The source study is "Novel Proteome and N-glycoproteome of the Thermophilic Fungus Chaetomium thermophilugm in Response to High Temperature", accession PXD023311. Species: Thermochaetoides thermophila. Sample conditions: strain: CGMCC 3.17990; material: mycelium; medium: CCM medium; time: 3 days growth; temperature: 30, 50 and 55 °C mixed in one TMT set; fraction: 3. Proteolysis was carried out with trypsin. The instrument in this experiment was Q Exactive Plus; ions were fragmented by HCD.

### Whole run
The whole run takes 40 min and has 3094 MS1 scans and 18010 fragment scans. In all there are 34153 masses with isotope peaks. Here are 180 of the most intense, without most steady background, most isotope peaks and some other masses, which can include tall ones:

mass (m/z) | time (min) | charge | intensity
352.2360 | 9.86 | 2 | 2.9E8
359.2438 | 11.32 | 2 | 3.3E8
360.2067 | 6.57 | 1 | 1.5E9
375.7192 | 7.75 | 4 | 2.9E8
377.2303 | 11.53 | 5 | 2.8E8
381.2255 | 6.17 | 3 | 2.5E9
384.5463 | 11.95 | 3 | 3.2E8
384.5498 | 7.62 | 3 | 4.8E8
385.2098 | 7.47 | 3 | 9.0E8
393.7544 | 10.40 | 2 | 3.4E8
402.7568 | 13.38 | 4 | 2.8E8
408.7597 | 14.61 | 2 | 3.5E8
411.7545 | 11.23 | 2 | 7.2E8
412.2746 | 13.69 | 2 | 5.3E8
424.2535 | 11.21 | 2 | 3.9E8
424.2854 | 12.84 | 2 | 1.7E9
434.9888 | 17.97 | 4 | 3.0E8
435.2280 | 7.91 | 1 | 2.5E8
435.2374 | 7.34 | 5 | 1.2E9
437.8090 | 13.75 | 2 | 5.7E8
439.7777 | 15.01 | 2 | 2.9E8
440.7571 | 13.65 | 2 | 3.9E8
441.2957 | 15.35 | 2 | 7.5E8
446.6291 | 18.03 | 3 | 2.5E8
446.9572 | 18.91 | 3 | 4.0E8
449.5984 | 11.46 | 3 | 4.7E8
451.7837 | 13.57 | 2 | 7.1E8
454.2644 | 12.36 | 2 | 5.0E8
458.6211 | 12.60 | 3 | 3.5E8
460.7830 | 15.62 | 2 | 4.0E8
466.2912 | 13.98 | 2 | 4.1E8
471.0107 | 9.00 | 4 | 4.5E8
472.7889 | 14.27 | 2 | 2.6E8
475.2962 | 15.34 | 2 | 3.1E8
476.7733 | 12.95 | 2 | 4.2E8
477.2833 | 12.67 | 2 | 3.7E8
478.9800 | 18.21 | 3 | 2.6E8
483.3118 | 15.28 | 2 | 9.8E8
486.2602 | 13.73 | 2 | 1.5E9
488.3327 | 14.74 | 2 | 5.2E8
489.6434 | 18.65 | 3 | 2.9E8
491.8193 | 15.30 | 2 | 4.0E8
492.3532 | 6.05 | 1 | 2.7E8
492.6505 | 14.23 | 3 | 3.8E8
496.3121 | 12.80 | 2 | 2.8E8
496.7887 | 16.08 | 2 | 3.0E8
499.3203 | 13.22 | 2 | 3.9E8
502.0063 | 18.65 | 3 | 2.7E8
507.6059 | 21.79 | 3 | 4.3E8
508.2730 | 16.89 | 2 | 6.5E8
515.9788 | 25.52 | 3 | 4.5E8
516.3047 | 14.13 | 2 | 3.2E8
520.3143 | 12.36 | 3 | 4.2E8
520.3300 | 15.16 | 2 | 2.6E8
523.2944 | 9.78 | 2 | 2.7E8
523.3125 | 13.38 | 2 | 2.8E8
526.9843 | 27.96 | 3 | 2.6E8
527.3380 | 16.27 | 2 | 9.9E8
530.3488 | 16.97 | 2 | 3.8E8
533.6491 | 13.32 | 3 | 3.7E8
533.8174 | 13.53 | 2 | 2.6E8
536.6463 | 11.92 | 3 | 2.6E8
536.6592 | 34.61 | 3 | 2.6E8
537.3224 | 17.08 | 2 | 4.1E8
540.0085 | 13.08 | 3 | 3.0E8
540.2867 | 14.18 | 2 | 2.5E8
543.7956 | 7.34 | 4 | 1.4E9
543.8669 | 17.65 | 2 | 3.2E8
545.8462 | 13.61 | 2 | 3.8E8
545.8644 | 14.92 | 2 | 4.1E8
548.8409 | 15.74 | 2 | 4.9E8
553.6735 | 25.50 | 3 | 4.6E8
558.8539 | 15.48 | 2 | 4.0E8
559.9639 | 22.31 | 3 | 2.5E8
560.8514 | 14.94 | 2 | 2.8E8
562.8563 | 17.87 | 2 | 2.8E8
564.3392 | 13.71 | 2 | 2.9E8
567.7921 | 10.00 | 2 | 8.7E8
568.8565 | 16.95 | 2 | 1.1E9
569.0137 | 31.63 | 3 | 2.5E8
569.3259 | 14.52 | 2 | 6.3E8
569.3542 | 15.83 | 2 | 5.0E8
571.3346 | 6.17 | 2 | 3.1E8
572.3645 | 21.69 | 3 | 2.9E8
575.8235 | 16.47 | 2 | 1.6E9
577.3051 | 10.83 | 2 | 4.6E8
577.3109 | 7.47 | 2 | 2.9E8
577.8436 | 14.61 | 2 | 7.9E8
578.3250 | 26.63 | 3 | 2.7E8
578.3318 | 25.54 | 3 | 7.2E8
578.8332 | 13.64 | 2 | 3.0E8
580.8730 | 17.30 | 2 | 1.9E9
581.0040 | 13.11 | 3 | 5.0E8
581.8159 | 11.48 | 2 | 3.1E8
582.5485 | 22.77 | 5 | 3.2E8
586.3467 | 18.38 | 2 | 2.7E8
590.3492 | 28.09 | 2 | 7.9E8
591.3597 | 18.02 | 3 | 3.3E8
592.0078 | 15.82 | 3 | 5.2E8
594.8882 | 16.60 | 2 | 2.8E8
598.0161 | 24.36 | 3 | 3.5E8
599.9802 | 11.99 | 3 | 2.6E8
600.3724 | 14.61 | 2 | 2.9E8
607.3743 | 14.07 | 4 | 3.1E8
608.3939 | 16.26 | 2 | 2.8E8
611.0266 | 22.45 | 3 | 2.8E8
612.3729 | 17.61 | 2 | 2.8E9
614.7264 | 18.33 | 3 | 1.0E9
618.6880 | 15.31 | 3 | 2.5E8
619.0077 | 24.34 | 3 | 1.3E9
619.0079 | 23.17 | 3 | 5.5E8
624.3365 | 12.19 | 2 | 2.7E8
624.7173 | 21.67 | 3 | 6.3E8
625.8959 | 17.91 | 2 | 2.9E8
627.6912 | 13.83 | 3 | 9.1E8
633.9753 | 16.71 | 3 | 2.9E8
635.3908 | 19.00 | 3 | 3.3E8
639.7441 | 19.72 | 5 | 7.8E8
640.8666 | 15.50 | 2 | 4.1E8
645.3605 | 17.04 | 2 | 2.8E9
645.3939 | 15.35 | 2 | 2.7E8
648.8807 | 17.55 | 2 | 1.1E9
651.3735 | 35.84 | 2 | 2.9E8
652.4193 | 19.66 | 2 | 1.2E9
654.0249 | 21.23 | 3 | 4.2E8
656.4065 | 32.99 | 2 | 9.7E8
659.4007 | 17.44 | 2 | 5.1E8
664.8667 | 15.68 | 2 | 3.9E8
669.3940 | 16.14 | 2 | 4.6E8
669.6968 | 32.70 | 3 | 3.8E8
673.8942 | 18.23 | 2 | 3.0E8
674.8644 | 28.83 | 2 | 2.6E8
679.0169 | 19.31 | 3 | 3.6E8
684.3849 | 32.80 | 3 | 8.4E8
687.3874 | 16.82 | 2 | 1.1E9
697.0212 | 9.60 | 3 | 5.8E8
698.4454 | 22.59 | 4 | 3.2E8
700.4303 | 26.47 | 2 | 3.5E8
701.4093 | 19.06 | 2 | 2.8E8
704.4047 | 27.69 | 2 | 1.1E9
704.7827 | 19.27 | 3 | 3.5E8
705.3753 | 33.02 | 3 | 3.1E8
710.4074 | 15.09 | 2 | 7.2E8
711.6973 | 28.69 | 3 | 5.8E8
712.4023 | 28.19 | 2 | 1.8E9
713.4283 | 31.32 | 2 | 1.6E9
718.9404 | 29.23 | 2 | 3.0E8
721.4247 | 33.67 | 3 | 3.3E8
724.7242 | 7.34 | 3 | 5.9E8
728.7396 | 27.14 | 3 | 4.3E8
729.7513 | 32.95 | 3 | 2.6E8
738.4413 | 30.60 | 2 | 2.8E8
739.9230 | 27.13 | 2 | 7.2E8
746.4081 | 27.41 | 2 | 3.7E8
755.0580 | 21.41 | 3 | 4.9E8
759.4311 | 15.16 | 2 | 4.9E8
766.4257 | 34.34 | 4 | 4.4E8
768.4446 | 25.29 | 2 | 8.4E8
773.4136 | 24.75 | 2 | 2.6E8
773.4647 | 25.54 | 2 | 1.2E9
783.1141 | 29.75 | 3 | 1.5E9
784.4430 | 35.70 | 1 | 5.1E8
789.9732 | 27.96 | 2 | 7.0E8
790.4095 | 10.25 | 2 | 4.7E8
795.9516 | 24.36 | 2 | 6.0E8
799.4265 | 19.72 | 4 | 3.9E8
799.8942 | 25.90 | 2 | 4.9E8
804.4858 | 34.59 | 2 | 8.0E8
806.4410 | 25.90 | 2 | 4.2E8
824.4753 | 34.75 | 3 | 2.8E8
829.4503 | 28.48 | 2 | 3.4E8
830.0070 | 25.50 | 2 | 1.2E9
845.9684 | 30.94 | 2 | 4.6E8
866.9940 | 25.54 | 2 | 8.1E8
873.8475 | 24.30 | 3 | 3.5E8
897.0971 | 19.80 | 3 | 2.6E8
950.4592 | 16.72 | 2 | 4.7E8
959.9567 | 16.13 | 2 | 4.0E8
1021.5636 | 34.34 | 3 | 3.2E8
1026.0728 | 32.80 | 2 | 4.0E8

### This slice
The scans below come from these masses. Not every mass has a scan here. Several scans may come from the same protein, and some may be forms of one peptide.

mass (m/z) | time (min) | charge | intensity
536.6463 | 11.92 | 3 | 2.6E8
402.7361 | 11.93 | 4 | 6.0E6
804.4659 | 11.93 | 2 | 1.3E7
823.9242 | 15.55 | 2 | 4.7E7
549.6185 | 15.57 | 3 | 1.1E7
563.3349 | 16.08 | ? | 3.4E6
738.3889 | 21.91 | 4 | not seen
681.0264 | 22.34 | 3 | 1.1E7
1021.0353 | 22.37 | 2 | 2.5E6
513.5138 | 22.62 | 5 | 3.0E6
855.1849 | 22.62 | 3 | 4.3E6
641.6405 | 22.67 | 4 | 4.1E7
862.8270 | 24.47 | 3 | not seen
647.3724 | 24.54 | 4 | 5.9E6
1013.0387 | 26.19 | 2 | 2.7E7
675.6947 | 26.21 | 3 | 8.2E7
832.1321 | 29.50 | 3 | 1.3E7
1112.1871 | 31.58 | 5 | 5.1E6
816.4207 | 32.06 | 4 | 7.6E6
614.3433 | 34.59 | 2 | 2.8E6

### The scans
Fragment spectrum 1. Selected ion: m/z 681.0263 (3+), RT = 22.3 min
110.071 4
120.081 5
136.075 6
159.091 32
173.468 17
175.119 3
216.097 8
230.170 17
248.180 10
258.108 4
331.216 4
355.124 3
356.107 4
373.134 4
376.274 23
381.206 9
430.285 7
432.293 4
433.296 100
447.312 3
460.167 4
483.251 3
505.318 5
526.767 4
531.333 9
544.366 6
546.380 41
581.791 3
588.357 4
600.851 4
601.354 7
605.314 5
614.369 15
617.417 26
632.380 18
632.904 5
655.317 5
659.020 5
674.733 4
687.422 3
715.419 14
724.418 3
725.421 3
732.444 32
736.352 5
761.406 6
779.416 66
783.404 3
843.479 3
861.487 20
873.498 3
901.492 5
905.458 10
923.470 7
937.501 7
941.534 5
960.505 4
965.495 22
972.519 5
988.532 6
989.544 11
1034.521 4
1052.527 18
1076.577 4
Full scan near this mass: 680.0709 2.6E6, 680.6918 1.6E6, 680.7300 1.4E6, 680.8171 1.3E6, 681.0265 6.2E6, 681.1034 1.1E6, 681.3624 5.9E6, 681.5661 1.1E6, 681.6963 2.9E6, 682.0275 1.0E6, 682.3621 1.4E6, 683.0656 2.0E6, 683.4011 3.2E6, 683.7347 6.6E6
Peak identities: 376.27: y_1, 433.30: y_2, 546.38: y_3, 617.42: y_4, 732.44: y_5, 861.49: y_6, 989.54: y_7, 1076.58: y_8, 331.22: b_1, 430.29: b_2, 531.33: b_3, 632.38: b_4, 779.42: b_5, 965.50: b_6, 1052.53: b_7, 715.42: y_5-17, 843.48: y_6-18, 972.52: y_7-17, 614.37: b_4-18, 761.41: b_5-18, 901.49: b_6-64, 988.53: b_7-64, 1034.52: b_7-18, 937.50: a_6, 216.10: int(SQ), 258.11: int(QE), 355.12: int(QED-18), 373.13: int(QED), 460.17: int(SQED), 159.09: immonium W, 230.17: tag ion
Assignment: [TMT6plex]-TVTTM[Oxidation]WSQEDALGK[TMT6plex]
Assignment confidence: almost certain
Alternatives: n/a
Protein: methylmalonate-semialdehyde dehydrogenase (CoA acylating) (CTHT_0053600, G0SBH5, Chaetomium thermophilum)

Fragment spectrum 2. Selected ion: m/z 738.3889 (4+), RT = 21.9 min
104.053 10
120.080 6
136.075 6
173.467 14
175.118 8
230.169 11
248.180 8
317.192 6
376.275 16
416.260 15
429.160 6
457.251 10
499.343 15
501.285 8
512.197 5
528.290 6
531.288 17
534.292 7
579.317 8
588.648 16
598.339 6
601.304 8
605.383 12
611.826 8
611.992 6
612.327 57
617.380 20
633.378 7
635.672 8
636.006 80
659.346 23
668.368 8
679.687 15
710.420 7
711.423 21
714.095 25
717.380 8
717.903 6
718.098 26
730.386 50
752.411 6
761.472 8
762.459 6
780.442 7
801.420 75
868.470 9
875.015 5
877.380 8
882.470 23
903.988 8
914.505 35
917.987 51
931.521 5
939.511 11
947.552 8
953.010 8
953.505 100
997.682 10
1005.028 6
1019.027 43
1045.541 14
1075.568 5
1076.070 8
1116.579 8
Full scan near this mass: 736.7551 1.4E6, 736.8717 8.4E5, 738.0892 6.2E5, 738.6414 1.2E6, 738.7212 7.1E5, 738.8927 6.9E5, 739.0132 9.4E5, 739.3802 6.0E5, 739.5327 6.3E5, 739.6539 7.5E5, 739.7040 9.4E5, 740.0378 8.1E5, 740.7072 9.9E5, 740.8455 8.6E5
Peak identities: 175.12: y_1, 317.19: y_3, 416.26: y_4, 531.29: y_5, 659.35: y_6, 730.39: y_7, 801.42: y_8, 914.51: y_9, 1045.54: y_10, 1116.58: y_11, 752.41: b_9^2+, 534.29: b_10^3+, 882.47: b_11^2+, 588.65: b_11^3+, 917.99: b_12^2+, 612.33: b_12^3+, 953.51: b_13^2+, 636.01: b_13^3+, 1019.03: b_14^2+, 679.69: b_14^3+, 1075.57: b_15^2+, 717.38: b_15^3+, 104.05: immonium M, 136.08: immonium Y, 230.17: tag ion, 1076.07: b_15^2+ iso1
Assignment: [TMT6plex]-VK[TMT6plex]AD[Carbamidomethyl]RDESSPYAAMLAAQDVAAR
Assignment confidence: less likely
Alternatives: [TMT6plex]-VK[TMT6plex]ADRD[Carbamidomethyl]ESSPYAAMLAAQDVAAR (less likely); [TMT6plex]-VK[TMT6plex]ADRDE[Carbamidomethyl]SSPYAAMLAAQDVAAR (less likely)
The site of the modification is ambiguous.
Protein: 40S ribosomal protein S14-like protein (CTHT_0071230, G0SFL1, Chaetomium thermophilum), if the peptide is right

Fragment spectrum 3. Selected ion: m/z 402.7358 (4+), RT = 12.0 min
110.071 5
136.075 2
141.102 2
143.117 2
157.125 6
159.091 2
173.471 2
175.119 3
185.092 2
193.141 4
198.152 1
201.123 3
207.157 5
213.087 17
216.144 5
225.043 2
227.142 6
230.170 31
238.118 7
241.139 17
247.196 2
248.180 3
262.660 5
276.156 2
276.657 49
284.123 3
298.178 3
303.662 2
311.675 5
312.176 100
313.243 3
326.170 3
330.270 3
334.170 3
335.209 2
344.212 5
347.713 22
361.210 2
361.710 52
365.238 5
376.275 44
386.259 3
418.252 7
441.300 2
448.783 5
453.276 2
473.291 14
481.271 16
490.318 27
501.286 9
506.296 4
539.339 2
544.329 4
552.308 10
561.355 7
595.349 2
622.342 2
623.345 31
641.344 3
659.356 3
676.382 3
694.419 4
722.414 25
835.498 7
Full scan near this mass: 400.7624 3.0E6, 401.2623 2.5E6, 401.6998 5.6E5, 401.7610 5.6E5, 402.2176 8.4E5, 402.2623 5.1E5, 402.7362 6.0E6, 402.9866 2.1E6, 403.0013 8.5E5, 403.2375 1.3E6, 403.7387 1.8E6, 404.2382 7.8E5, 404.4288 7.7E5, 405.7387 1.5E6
Peak identities: 376.28: y_1, 490.32: y_2, 561.36: y_3, 676.38: y_4, 344.21: b_1, 481.27: b_2, 241.14: b_2^2+, 552.31: b_3, 276.66: b_3^2+, 623.35: b_4, 312.18: b_4^2+, 722.41: b_5, 361.71: b_5^2+, 835.50: b_6, 418.25: b_6^2+, 473.29: y_2-17, 544.33: y_3-17, 659.36: y_4-17, 303.66: b_4-17^2+, 453.28: a_2, 595.35: a_4, 694.42: a_5, 185.09: int(PD-28), 213.09: int(PD), 284.12: int(PDA), 326.17: int(LPD), 110.07: immonium H, 230.17: tag ion
Assignment: [TMT6plex]-NHAAVLPDANK[TMT6plex]
Assignment confidence: almost certain
Alternatives: n/a
Protein: methylmalonate-semialdehyde dehydrogenase (CoA acylating) (CTHT_0053600, G0SBH5, Chaetomium thermophilum)

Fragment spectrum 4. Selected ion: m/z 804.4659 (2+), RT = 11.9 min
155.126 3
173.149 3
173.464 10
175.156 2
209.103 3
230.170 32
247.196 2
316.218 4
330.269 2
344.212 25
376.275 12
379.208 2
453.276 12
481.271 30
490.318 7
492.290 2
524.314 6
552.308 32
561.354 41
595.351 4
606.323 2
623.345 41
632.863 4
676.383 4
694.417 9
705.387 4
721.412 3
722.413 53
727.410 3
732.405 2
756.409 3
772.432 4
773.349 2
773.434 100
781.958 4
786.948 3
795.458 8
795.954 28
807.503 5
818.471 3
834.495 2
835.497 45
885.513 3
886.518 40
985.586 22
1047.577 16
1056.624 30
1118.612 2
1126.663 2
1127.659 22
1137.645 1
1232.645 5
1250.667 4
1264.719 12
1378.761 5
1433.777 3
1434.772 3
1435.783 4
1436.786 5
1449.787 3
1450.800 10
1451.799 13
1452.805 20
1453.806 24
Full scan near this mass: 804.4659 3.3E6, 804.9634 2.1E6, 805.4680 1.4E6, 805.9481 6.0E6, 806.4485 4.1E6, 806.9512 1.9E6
The same neutral mass as scan 3, at another charge and at about the same time. Recurring here: that scan's b_3, b_4, b_5, b_6, y_1, y_2, y_3 and y_4.
Peak identities: 376.28: y_1, 490.32: y_2, 561.35: y_3, 676.38: y_4, 773.43: y_5, 886.52: y_6, 985.59: y_7, 1056.62: y_8, 1127.66: y_9, 1264.72: y_10, 632.86: y_10^2+, 344.21: b_1, 481.27: b_2, 552.31: b_3, 623.35: b_4, 722.41: b_5, 835.50: b_6, 1047.58: b_8, 1118.61: b_9, 1232.65: b_10, 756.41: y_5-17, 606.32: b_4-17, 705.39: b_5-17, 818.47: b_6-17, 316.22: a_1, 453.28: a_2, 524.31: a_3, 595.35: a_4, 694.42: a_5, 807.50: a_6, 795.46: parent-18^2+, 795.95: parent-17^2+, 209.10: int(HA), 379.21: int(HAAV), 230.17: tag ion
Assignment: [TMT6plex]-NHAAVLPDANK[TMT6plex]
Assignment confidence: almost certain
Alternatives: n/a
Protein: methylmalonate-semialdehyde dehydrogenase (CoA acylating) (CTHT_0053600, G0SBH5, Chaetomium thermophilum)

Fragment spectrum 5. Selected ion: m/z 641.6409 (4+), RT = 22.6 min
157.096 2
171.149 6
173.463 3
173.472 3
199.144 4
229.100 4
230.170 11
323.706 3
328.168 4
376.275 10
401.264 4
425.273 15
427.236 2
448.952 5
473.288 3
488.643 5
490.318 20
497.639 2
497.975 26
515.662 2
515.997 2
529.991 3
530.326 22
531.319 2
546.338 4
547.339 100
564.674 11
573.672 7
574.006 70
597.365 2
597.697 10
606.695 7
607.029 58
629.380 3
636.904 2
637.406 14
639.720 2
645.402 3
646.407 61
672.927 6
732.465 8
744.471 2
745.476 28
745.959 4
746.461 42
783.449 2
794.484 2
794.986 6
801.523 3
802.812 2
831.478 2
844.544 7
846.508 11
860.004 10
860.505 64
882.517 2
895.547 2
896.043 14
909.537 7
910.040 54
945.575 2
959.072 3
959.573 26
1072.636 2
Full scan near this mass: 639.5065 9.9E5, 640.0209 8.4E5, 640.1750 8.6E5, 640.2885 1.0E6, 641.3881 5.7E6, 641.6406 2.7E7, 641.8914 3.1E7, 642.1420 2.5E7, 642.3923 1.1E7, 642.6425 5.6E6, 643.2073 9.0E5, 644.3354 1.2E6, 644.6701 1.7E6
Peak identities: 376.28: y_1, 490.32: y_2, 547.34: y_3, 646.41: y_4, 323.71: y_4^2+, 745.48: y_5, 844.54: y_6, 1072.64: y_8, 801.52: b_3, 401.26: b_3^2+, 637.41: b_5^2+, 425.27: b_5^3+, 672.93: b_6^2+, 448.95: b_6^3+, 746.46: b_7^2+, 497.98: b_7^3+, 794.99: b_8^2+, 530.33: b_8^3+, 860.51: b_9^2+, 574.01: b_9^3+, 910.04: b_10^2+, 607.03: b_10^3+, 959.57: b_11^2+, 473.29: y_2-17, 629.38: y_4-17, 157.10: int(VG), 171.15: int(VV-28), 199.14: int(VV), 229.10: int(PM), 328.17: int(PMV), 427.24: int(PMVV), 945.58: int(K[TMT6plex]DK[TMT6plex]D), 230.17: tag ion
Assignment: [TMT6plex]-VK[TMT6plex]DK[TMT6plex]DAFPMVVVGNK[TMT6plex]
Assignment confidence: almost certain
Alternatives: n/a
Protein: Ras-like protein (CTHT_0039070, G0S3W0, Chaetomium thermophilum)

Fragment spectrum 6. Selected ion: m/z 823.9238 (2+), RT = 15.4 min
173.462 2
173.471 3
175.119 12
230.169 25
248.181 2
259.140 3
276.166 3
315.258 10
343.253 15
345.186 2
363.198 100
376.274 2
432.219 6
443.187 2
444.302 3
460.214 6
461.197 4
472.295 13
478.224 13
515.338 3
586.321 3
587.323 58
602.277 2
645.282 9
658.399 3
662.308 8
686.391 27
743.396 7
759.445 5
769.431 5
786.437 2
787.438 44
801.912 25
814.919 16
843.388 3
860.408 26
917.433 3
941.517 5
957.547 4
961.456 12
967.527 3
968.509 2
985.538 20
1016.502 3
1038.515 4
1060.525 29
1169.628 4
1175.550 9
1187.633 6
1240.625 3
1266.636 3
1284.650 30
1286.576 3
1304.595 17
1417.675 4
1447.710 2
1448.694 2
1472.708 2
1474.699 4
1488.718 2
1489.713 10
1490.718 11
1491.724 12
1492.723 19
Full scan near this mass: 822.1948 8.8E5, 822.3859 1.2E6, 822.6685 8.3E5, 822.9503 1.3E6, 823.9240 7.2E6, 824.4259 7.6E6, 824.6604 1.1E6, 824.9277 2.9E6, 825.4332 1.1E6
Peak identities: 175.12: y_1, 276.17: y_2, 363.20: y_3, 478.22: y_4, 662.31: y_6, 860.41: y_8, 961.46: y_9, 1060.53: y_10, 1175.55: y_11, 1304.60: y_12, 343.25: b_1, 472.30: b_2, 587.32: b_3, 686.39: b_4, 787.44: b_5, 985.54: b_7, 1169.63: b_9, 1284.65: b_10, 259.14: y_2-17, 345.19: y_3-18, 460.21: y_4-18, 461.20: y_4-17, 645.28: y_6-17, 843.39: y_8-17, 1286.58: y_12-18, 769.43: b_5-18, 967.53: b_7-18, 1266.64: b_10-18, 315.26: a_1, 444.30: a_2, 658.40: a_4, 759.45: a_5, 957.55: a_7, 814.92: parent-18^2+, 230.17: tag ion
Assignment: [TMT6plex]-IEDVTPTPSDSTR
Assignment confidence: almost certain
Alternatives: n/a
Protein: 40S ribosomal protein S14-like protein (CTHT_0071230, G0SFL1, Chaetomium thermophilum)

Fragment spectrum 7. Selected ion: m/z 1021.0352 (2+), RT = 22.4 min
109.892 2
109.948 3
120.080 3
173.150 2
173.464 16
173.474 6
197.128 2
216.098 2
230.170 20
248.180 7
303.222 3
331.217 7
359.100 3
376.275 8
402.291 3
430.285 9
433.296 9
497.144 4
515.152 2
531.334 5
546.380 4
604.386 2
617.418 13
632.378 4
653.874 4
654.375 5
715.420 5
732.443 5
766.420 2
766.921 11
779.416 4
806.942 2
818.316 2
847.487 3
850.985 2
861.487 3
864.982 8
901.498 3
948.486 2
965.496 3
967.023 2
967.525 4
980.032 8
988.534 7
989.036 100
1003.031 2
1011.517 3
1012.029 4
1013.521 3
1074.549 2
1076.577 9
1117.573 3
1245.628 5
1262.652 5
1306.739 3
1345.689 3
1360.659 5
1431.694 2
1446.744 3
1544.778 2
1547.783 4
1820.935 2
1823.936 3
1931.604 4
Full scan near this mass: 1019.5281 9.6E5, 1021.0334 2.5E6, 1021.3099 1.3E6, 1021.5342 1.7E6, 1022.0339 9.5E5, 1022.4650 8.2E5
Same neutral mass as scan 1, at another charge and at about the same time. Shared peaks include that scan's b_6, y_1, y_2, y_3, y_4, y_5, y_6 and y_8.
Peak identities: 376.28: y_1, 433.30: y_2, 546.38: y_3, 617.42: y_4, 732.44: y_5, 861.49: y_6, 1076.58: y_8, 1262.65: y_9, 331.22: b_1, 430.29: b_2, 531.33: b_3, 632.38: b_4, 779.42: b_5, 965.50: b_6, 715.42: y_5-17, 1245.63: y_9-17, 1345.69: y_10-64, 1446.74: y_11-64, 1547.78: y_12-64, 901.50: b_6-64, 988.53: b_7-64, 1360.66: b_10-64, 1431.69: b_11-64, 1544.78: b_12-64, 303.22: a_1, 402.29: a_2, 604.39: a_4, 989.04: parent-64^2+, 1012.03: parent-18^2+, 230.17: tag ion
Assignment: [TMT6plex]-TVTTM[Oxidation]WSQEDALGK[TMT6plex]
Assignment confidence: almost certain
Alternatives: n/a
Protein: methylmalonate-semialdehyde dehydrogenase (CoA acylating) (CTHT_0053600, G0SBH5, Chaetomium thermophilum)

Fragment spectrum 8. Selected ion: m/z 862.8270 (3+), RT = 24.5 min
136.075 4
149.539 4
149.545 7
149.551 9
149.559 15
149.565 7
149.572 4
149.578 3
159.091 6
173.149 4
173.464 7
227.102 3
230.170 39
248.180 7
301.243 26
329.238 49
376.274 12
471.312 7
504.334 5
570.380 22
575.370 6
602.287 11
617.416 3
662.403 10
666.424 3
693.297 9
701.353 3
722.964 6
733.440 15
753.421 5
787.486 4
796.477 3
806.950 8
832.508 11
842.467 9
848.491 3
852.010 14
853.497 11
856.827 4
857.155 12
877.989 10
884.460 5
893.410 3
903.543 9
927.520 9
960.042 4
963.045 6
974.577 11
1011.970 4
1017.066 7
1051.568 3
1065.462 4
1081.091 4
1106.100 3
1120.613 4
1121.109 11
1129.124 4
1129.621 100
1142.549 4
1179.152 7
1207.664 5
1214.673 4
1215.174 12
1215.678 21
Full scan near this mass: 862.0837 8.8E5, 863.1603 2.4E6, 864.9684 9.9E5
Peak identities: 376.27: y_1, 504.33: y_2, 575.37: y_3, 662.40: y_4, 733.44: y_5, 832.51: y_6, 903.54: y_7, 974.58: y_8, 666.42: y_9^2+, 722.96: y_10^2+, 787.49: y_11^2+, 852.01: y_12^2+, 960.04: y_14^2+, 1017.07: y_15^2+, 1081.09: y_16^2+, 1129.62: y_17^2+, 753.42: y_17^3+, 329.24: b_1, 884.46: b_6, 1142.55: b_8, 806.95: b_10^2+, 842.47: b_11^2+, 877.99: b_12^2+, 927.52: b_13^2+, 963.05: b_14^2+, 1106.10: b_17^2+, 1120.61: y_17-18^2+, 1121.11: y_17-17^2+, 301.24: a_1, 856.83: parent-18^3+, 857.16: parent-17^3+, 230.17: tag ion
Assignment: [TMT6plex]-VPQNTDEELK[TMT6plex]AAVASAQK[TMT6plex]
Assignment confidence: almost certain
Alternatives: n/a
Protein: methylmalonate-semialdehyde dehydrogenase (CoA acylating) (CTHT_0053600, G0SBH5, Chaetomium thermophilum)

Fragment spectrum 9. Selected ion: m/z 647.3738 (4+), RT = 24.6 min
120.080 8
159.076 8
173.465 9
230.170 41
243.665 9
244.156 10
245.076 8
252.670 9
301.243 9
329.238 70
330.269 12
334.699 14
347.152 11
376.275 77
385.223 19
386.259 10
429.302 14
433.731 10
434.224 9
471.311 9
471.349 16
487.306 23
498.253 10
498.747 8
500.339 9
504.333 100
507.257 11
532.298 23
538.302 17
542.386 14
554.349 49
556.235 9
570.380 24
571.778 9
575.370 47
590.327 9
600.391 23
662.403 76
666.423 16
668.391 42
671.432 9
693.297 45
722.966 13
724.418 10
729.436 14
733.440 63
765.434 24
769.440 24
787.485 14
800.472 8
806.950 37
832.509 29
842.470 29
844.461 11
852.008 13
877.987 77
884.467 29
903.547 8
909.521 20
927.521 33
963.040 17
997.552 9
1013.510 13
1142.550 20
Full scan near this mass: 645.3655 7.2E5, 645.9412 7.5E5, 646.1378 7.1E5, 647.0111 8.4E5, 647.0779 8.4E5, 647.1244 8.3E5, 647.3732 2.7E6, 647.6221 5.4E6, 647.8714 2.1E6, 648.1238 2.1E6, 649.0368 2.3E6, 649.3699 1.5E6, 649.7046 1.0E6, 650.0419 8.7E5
Same neutral mass as scan 8, at another charge and at about the same time. Recurring here: that scan's y_4, y_5, y_6, y_7, y_9^2+, y_10^2+, y_11^2+ and y_12^2+.
Peak identities: 376.28: y_1, 504.33: y_2, 252.67: y_2^2+, 575.37: y_3, 662.40: y_4, 733.44: y_5, 832.51: y_6, 903.55: y_7, 666.42: y_9^2+, 722.97: y_10^2+, 787.49: y_11^2+, 852.01: y_12^2+, 909.52: y_13^2+, 329.24: b_1, 554.35: b_3, 668.39: b_4, 769.44: b_5, 884.47: b_6, 1013.51: b_7, 1142.55: b_8, 806.95: b_10^2+, 842.47: b_11^2+, 877.99: b_12^2+, 927.52: b_13^2+, 963.04: b_14^2+, 487.31: y_2-17, 244.16: y_2-17^2+, 997.55: b_15-18^2+, 301.24: a_1, 159.08: int(AS), 245.08: int(DE), 429.30: int(K[TMT6plex]A), 471.35: int(LK[TMT6plex]), 500.34: int(K[TMT6plex]AA), 542.39: int(LK[TMT6plex]A), 556.24: int(PQNTD), 600.39: int(ELK[TMT6plex]), 671.43: int(ELK[TMT6plex]A), 729.44: int(EELK[TMT6plex]), 230.17: tag ion
Assignment: [TMT6plex]-VPQNTDEELK[TMT6plex]AAVASAQK[TMT6plex]
Assignment confidence: almost certain
Alternatives: n/a
Protein: methylmalonate-semialdehyde dehydrogenase (CoA acylating) (CTHT_0053600, G0SBH5, Chaetomium thermophilum)

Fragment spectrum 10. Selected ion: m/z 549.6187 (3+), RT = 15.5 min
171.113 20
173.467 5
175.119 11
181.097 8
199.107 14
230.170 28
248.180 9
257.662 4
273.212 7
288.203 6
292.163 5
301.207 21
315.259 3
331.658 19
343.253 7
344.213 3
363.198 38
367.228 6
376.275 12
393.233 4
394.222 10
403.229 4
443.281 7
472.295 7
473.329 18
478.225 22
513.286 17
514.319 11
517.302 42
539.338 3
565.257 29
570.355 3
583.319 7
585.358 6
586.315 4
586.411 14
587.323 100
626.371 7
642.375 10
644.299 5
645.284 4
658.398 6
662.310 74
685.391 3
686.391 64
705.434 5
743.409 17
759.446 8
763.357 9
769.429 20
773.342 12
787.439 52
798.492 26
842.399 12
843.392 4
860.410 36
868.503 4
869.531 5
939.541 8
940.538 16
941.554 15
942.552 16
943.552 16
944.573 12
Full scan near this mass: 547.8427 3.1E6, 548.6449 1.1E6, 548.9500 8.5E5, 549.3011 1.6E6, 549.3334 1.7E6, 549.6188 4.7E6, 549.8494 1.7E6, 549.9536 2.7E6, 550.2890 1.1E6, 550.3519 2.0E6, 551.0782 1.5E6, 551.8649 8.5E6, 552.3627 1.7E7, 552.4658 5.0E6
Same neutral mass as scan 6, at another charge and at about the same time. The peaks in common include scan 6's b_3, b_4, b_5, y_1, y_3, y_4, y_6 and y_8.
Peak identities: 175.12: y_1, 363.20: y_3, 478.23: y_4, 565.26: y_5, 662.31: y_6, 331.66: y_6^2+, 763.36: y_7, 860.41: y_8, 343.25: b_1, 472.30: b_2, 587.32: b_3, 686.39: b_4, 787.44: b_5, 644.30: y_6-18, 645.28: y_6-17, 842.40: y_8-18, 769.43: b_5-18, 315.26: a_1, 658.40: a_4, 759.45: a_5, 171.11: int(TP-28), 181.10: int(TP-18), 199.11: int(TP), 230.17: tag ion
Assignment: [TMT6plex]-IEDVTPTPSDSTR
Assignment confidence: almost certain
Alternatives: n/a
Protein: 40S ribosomal protein S14-like protein (CTHT_0071230, G0SFL1, Chaetomium thermophilum)

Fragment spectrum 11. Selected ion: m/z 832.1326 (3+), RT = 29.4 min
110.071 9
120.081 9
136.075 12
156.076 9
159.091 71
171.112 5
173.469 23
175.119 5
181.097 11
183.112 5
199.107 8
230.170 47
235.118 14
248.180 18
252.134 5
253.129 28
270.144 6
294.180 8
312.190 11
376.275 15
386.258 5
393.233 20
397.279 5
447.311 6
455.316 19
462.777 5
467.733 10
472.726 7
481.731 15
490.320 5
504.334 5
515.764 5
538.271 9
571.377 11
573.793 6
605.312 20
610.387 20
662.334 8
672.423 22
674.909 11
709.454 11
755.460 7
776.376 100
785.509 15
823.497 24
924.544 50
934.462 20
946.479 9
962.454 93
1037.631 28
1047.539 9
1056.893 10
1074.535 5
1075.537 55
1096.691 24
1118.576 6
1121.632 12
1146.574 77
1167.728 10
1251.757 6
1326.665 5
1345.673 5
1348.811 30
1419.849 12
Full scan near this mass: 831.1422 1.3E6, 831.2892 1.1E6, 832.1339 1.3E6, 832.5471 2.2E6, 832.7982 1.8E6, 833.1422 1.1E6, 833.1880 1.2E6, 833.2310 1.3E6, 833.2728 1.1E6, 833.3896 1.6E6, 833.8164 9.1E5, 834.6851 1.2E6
Peak identities: 156.08: y_1, 253.13: y_2, 610.39: y_3, 709.45: y_4, 823.50: y_5, 924.54: y_6, 462.78: y_6^2+, 1037.63: y_7, 1251.76: y_9, 1348.81: y_10, 674.91: y_10^2+, 1419.85: y_11, 393.23: b_1, 605.31: b_3, 662.33: b_4, 776.38: b_5, 962.45: b_6, 1075.54: b_7, 1146.57: b_8, 1121.63: b_16^2+, 235.12: y_2-18, 1326.67: b_10-18, 934.46: a_6, 1047.54: a_7, 1118.58: a_8, 171.11: int(PT-28), 181.10: int(PT-18), 199.11: int(PT), 252.13: int(APT-18), 270.14: int(APT), 294.18: int(PTI-18), 312.19: int(PTI), 455.32: int(K[TMT6plex]P), 571.38: int(NVK[TMT6plex]), 672.42: int(TNVK[TMT6plex]), 110.07: immonium H, 136.08: immonium Y, 159.09: immonium W, 230.17: tag ion
Assignment: [TMT6plex]-YPDGNWIAPTIITNVK[TMT6plex]PH
Assignment confidence: almost certain
Alternatives: n/a
Protein: methylmalonate-semialdehyde dehydrogenase (CoA acylating) (CTHT_0053600, G0SBH5, Chaetomium thermophilum)

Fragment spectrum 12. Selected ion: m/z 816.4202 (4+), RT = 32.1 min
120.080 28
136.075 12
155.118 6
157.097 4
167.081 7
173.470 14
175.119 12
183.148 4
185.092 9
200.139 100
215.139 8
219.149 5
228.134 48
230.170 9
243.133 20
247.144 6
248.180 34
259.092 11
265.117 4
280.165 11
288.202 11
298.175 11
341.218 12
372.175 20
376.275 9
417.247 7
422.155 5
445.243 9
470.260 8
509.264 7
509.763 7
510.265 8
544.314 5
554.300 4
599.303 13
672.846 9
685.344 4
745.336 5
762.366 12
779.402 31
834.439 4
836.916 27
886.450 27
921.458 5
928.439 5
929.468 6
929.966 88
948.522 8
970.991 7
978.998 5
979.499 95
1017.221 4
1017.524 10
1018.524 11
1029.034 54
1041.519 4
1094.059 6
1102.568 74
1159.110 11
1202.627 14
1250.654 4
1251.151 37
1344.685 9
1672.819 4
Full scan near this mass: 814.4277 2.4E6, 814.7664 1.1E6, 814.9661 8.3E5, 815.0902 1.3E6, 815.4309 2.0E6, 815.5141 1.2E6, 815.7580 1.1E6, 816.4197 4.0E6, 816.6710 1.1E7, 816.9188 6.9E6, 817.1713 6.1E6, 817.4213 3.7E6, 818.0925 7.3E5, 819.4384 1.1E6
Peak identities: none made
Assignment: no peptide assigned

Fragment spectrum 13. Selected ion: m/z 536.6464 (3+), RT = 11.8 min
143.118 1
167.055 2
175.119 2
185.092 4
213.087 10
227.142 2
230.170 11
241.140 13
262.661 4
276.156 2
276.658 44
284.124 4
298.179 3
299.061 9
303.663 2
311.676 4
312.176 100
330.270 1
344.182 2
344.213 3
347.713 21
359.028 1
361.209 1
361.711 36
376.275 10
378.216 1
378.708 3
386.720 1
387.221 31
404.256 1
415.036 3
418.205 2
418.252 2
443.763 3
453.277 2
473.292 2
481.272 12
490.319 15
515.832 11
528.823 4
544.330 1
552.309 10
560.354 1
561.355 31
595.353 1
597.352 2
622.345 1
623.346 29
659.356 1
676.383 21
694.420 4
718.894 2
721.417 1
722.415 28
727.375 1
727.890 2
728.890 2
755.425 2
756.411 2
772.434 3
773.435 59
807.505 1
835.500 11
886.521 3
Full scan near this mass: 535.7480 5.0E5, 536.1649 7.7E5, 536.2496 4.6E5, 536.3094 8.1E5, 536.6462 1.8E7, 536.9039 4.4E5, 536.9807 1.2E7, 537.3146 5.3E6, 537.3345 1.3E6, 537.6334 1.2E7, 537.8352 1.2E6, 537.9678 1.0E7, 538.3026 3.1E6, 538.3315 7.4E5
The same neutral mass as scan 4, at another charge and at about the same time. Shared peaks include scan 4's b_5, b_6, y_1, y_2, y_3, y_4, y_5 and y_6.
Peak identities: 376.28: y_1, 490.32: y_2, 561.36: y_3, 676.38: y_4, 773.44: y_5, 387.22: y_5^2+, 886.52: y_6, 443.76: y_6^2+, 344.21: b_1, 481.27: b_2, 241.14: b_2^2+, 552.31: b_3, 276.66: b_3^2+, 623.35: b_4, 312.18: b_4^2+, 722.42: b_5, 361.71: b_5^2+, 835.50: b_6, 418.25: b_6^2+, 473.29: y_2-17, 544.33: y_3-17, 659.36: y_4-17, 755.43: y_5-18, 756.41: y_5-17, 378.22: y_5-18^2+, 378.71: y_5-17^2+, 303.66: b_4-17^2+, 453.28: a_2, 595.35: a_4, 694.42: a_5, 807.51: a_6, 185.09: int(PD-28), 213.09: int(PD), 284.12: int(PDA), 230.17: tag ion
Assignment: [TMT6plex]-NHAAVLPDANK[TMT6plex]
Assignment confidence: almost certain
Alternatives: n/a
Protein: methylmalonate-semialdehyde dehydrogenase (CoA acylating) (CTHT_0053600, G0SBH5, Chaetomium thermophilum)

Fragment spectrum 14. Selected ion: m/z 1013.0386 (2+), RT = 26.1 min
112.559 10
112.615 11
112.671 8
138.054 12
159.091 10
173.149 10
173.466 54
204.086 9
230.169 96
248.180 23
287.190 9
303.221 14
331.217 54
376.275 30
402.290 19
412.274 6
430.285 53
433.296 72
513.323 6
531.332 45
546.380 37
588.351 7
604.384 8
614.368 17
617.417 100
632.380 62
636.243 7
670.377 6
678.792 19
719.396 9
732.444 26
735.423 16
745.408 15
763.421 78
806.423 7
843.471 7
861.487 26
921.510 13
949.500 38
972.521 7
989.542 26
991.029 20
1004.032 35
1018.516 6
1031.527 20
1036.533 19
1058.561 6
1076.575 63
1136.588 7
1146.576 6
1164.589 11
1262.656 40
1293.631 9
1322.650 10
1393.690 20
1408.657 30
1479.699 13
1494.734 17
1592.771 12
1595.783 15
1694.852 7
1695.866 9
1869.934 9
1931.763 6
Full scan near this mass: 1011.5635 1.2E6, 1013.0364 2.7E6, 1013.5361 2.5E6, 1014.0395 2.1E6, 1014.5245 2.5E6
Relative to scan 7, this peptide measures about 15.99 Da lighter. Shared peaks include that scan's y_1, y_2, y_3, y_4, y_5, y_6, y_8 and y_9. Moved by the same mass: scan 7's b_5 to 763.42, b_6 to 949.50.
Peak identities: 376.28: y_1, 433.30: y_2, 546.38: y_3, 617.42: y_4, 732.44: y_5, 861.49: y_6, 989.54: y_7, 1076.58: y_8, 1262.66: y_9, 1393.69: y_10, 1494.73: y_11, 1595.78: y_12, 1694.85: y_13, 331.22: b_1, 430.29: b_2, 531.33: b_3, 632.38: b_4, 763.42: b_5, 949.50: b_6, 1036.53: b_7, 1164.59: b_8, 1293.63: b_9, 1408.66: b_10, 1479.70: b_11, 1592.77: b_12, 843.47: y_6-18, 972.52: y_7-17, 1058.56: y_8-18, 412.27: b_2-18, 513.32: b_3-18, 614.37: b_4-18, 745.41: b_5-18, 1018.52: b_7-18, 1146.58: b_8-18, 303.22: a_1, 402.29: a_2, 604.38: a_4, 735.42: a_5, 921.51: a_6, 1136.59: a_8, 1004.03: parent-18^2+, 159.09: immonium W, 230.17: tag ion, 1695.87: y_13 iso1
Assignment: [TMT6plex]-TVTTMWSQEDALGK[TMT6plex]
Assignment confidence: almost certain
Alternatives: n/a
Protein: methylmalonate-semialdehyde dehydrogenase (CoA acylating) (CTHT_0053600, G0SBH5, Chaetomium thermophilum)

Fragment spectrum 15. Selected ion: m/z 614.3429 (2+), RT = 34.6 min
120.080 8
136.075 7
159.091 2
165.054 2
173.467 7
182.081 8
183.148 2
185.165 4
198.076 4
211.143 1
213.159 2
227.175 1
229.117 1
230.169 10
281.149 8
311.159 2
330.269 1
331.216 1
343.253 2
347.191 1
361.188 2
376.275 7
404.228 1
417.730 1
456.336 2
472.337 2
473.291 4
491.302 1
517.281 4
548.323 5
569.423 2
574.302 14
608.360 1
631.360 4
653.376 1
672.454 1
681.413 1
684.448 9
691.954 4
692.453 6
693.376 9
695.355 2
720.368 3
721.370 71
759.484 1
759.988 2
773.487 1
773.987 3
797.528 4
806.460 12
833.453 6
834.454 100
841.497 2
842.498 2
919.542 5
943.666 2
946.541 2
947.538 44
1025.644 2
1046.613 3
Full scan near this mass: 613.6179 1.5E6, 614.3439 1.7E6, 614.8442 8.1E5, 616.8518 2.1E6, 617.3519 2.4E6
Peak identities: 182.08: y_1, 281.15: y_2, 331.22: b_1, 517.28: b_3, 574.30: b_4, 721.37: b_5, 834.45: b_6, 947.54: b_7, 1046.61: b_8, 693.38: a_5, 806.46: a_6, 919.54: a_7, 185.17: int(LV-28), 213.16: int(LV), 227.18: int(LL), 120.08: immonium F, 136.08: immonium Y, 230.17: tag ion
Assignment: [TMT6plex]-TGEGFLLVY
Assignment confidence: almost certain
Alternatives: n/a
Protein: Ras-like protein (CTHT_0039070, G0S3W0, Chaetomium thermophilum)

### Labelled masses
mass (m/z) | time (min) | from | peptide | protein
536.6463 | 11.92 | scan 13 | [TMT6plex]-NHAAVLPDANK[TMT6plex] | methylmalonate-semialdehyde dehydrogenase (CoA acylating) (G0SBH5)
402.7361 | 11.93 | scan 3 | [TMT6plex]-NHAAVLPDANK[TMT6plex] | methylmalonate-semialdehyde dehydrogenase (CoA acylating) (G0SBH5)
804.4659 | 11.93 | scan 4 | [TMT6plex]-NHAAVLPDANK[TMT6plex] | methylmalonate-semialdehyde dehydrogenase (CoA acylating) (G0SBH5)
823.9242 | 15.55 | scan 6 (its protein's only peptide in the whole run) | [TMT6plex]-IEDVTPTPSDSTR | 40S ribosomal protein S14-like protein (G0SFL1) (rests on one peptide)
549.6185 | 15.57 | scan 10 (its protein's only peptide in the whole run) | [TMT6plex]-IEDVTPTPSDSTR | 40S ribosomal protein S14-like protein (G0SFL1) (rests on one peptide)
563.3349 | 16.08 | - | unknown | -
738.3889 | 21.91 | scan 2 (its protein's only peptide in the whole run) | [TMT6plex]-VK[TMT6plex]AD[Carbamidomethyl]RDESSPYAAMLAAQDVAAR (only a guess) | 40S ribosomal protein S14-like protein (G0SFL1), if the peptide is right (rests on one peptide)
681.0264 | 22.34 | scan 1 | [TMT6plex]-TVTTM[Oxidation]WSQEDALGK[TMT6plex] | methylmalonate-semialdehyde dehydrogenase (CoA acylating) (G0SBH5)
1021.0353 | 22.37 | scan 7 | [TMT6plex]-TVTTM[Oxidation]WSQEDALGK[TMT6plex] | methylmalonate-semialdehyde dehydrogenase (CoA acylating) (G0SBH5)
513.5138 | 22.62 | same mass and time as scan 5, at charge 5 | [TMT6plex]-VK[TMT6plex]DK[TMT6plex]DAFPMVVVGNK[TMT6plex] | Ras-like protein (G0S3W0)
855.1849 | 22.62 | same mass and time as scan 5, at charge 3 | [TMT6plex]-VK[TMT6plex]DK[TMT6plex]DAFPMVVVGNK[TMT6plex] | Ras-like protein (G0S3W0)
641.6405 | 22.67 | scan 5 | [TMT6plex]-VK[TMT6plex]DK[TMT6plex]DAFPMVVVGNK[TMT6plex] | Ras-like protein (G0S3W0)
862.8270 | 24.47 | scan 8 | [TMT6plex]-VPQNTDEELK[TMT6plex]AAVASAQK[TMT6plex] | methylmalonate-semialdehyde dehydrogenase (CoA acylating) (G0SBH5)
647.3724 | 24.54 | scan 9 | [TMT6plex]-VPQNTDEELK[TMT6plex]AAVASAQK[TMT6plex] | methylmalonate-semialdehyde dehydrogenase (CoA acylating) (G0SBH5)
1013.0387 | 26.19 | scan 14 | [TMT6plex]-TVTTMWSQEDALGK[TMT6plex] | methylmalonate-semialdehyde dehydrogenase (CoA acylating) (G0SBH5)
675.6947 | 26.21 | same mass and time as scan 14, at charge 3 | [TMT6plex]-TVTTMWSQEDALGK[TMT6plex] | methylmalonate-semialdehyde dehydrogenase (CoA acylating) (G0SBH5)
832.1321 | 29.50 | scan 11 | [TMT6plex]-YPDGNWIAPTIITNVK[TMT6plex]PH | methylmalonate-semialdehyde dehydrogenase (CoA acylating) (G0SBH5)
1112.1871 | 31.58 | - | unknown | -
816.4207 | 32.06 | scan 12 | unknown | -
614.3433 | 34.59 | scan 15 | [TMT6plex]-TGEGFLLVY | Ras-like protein (G0S3W0)

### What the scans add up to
- Scans 1, 3, 4, 7, 8, 9, 11, 13 and 14: 4 peptides of methylmalonate-semialdehyde dehydrogenase (CoA acylating) (CTHT_0053600, G0SBH5, Chaetomium thermophilum). These scans cover residues 125-142, 341-351, 446-463 and 566-579 of its 589 residues.
- Scans 5 and 15: 2 peptides of Ras-like protein (CTHT_0039070, G0S3W0, Chaetomium thermophilum). These scans cover residues 79-87 and 108-122 of its 214 residues.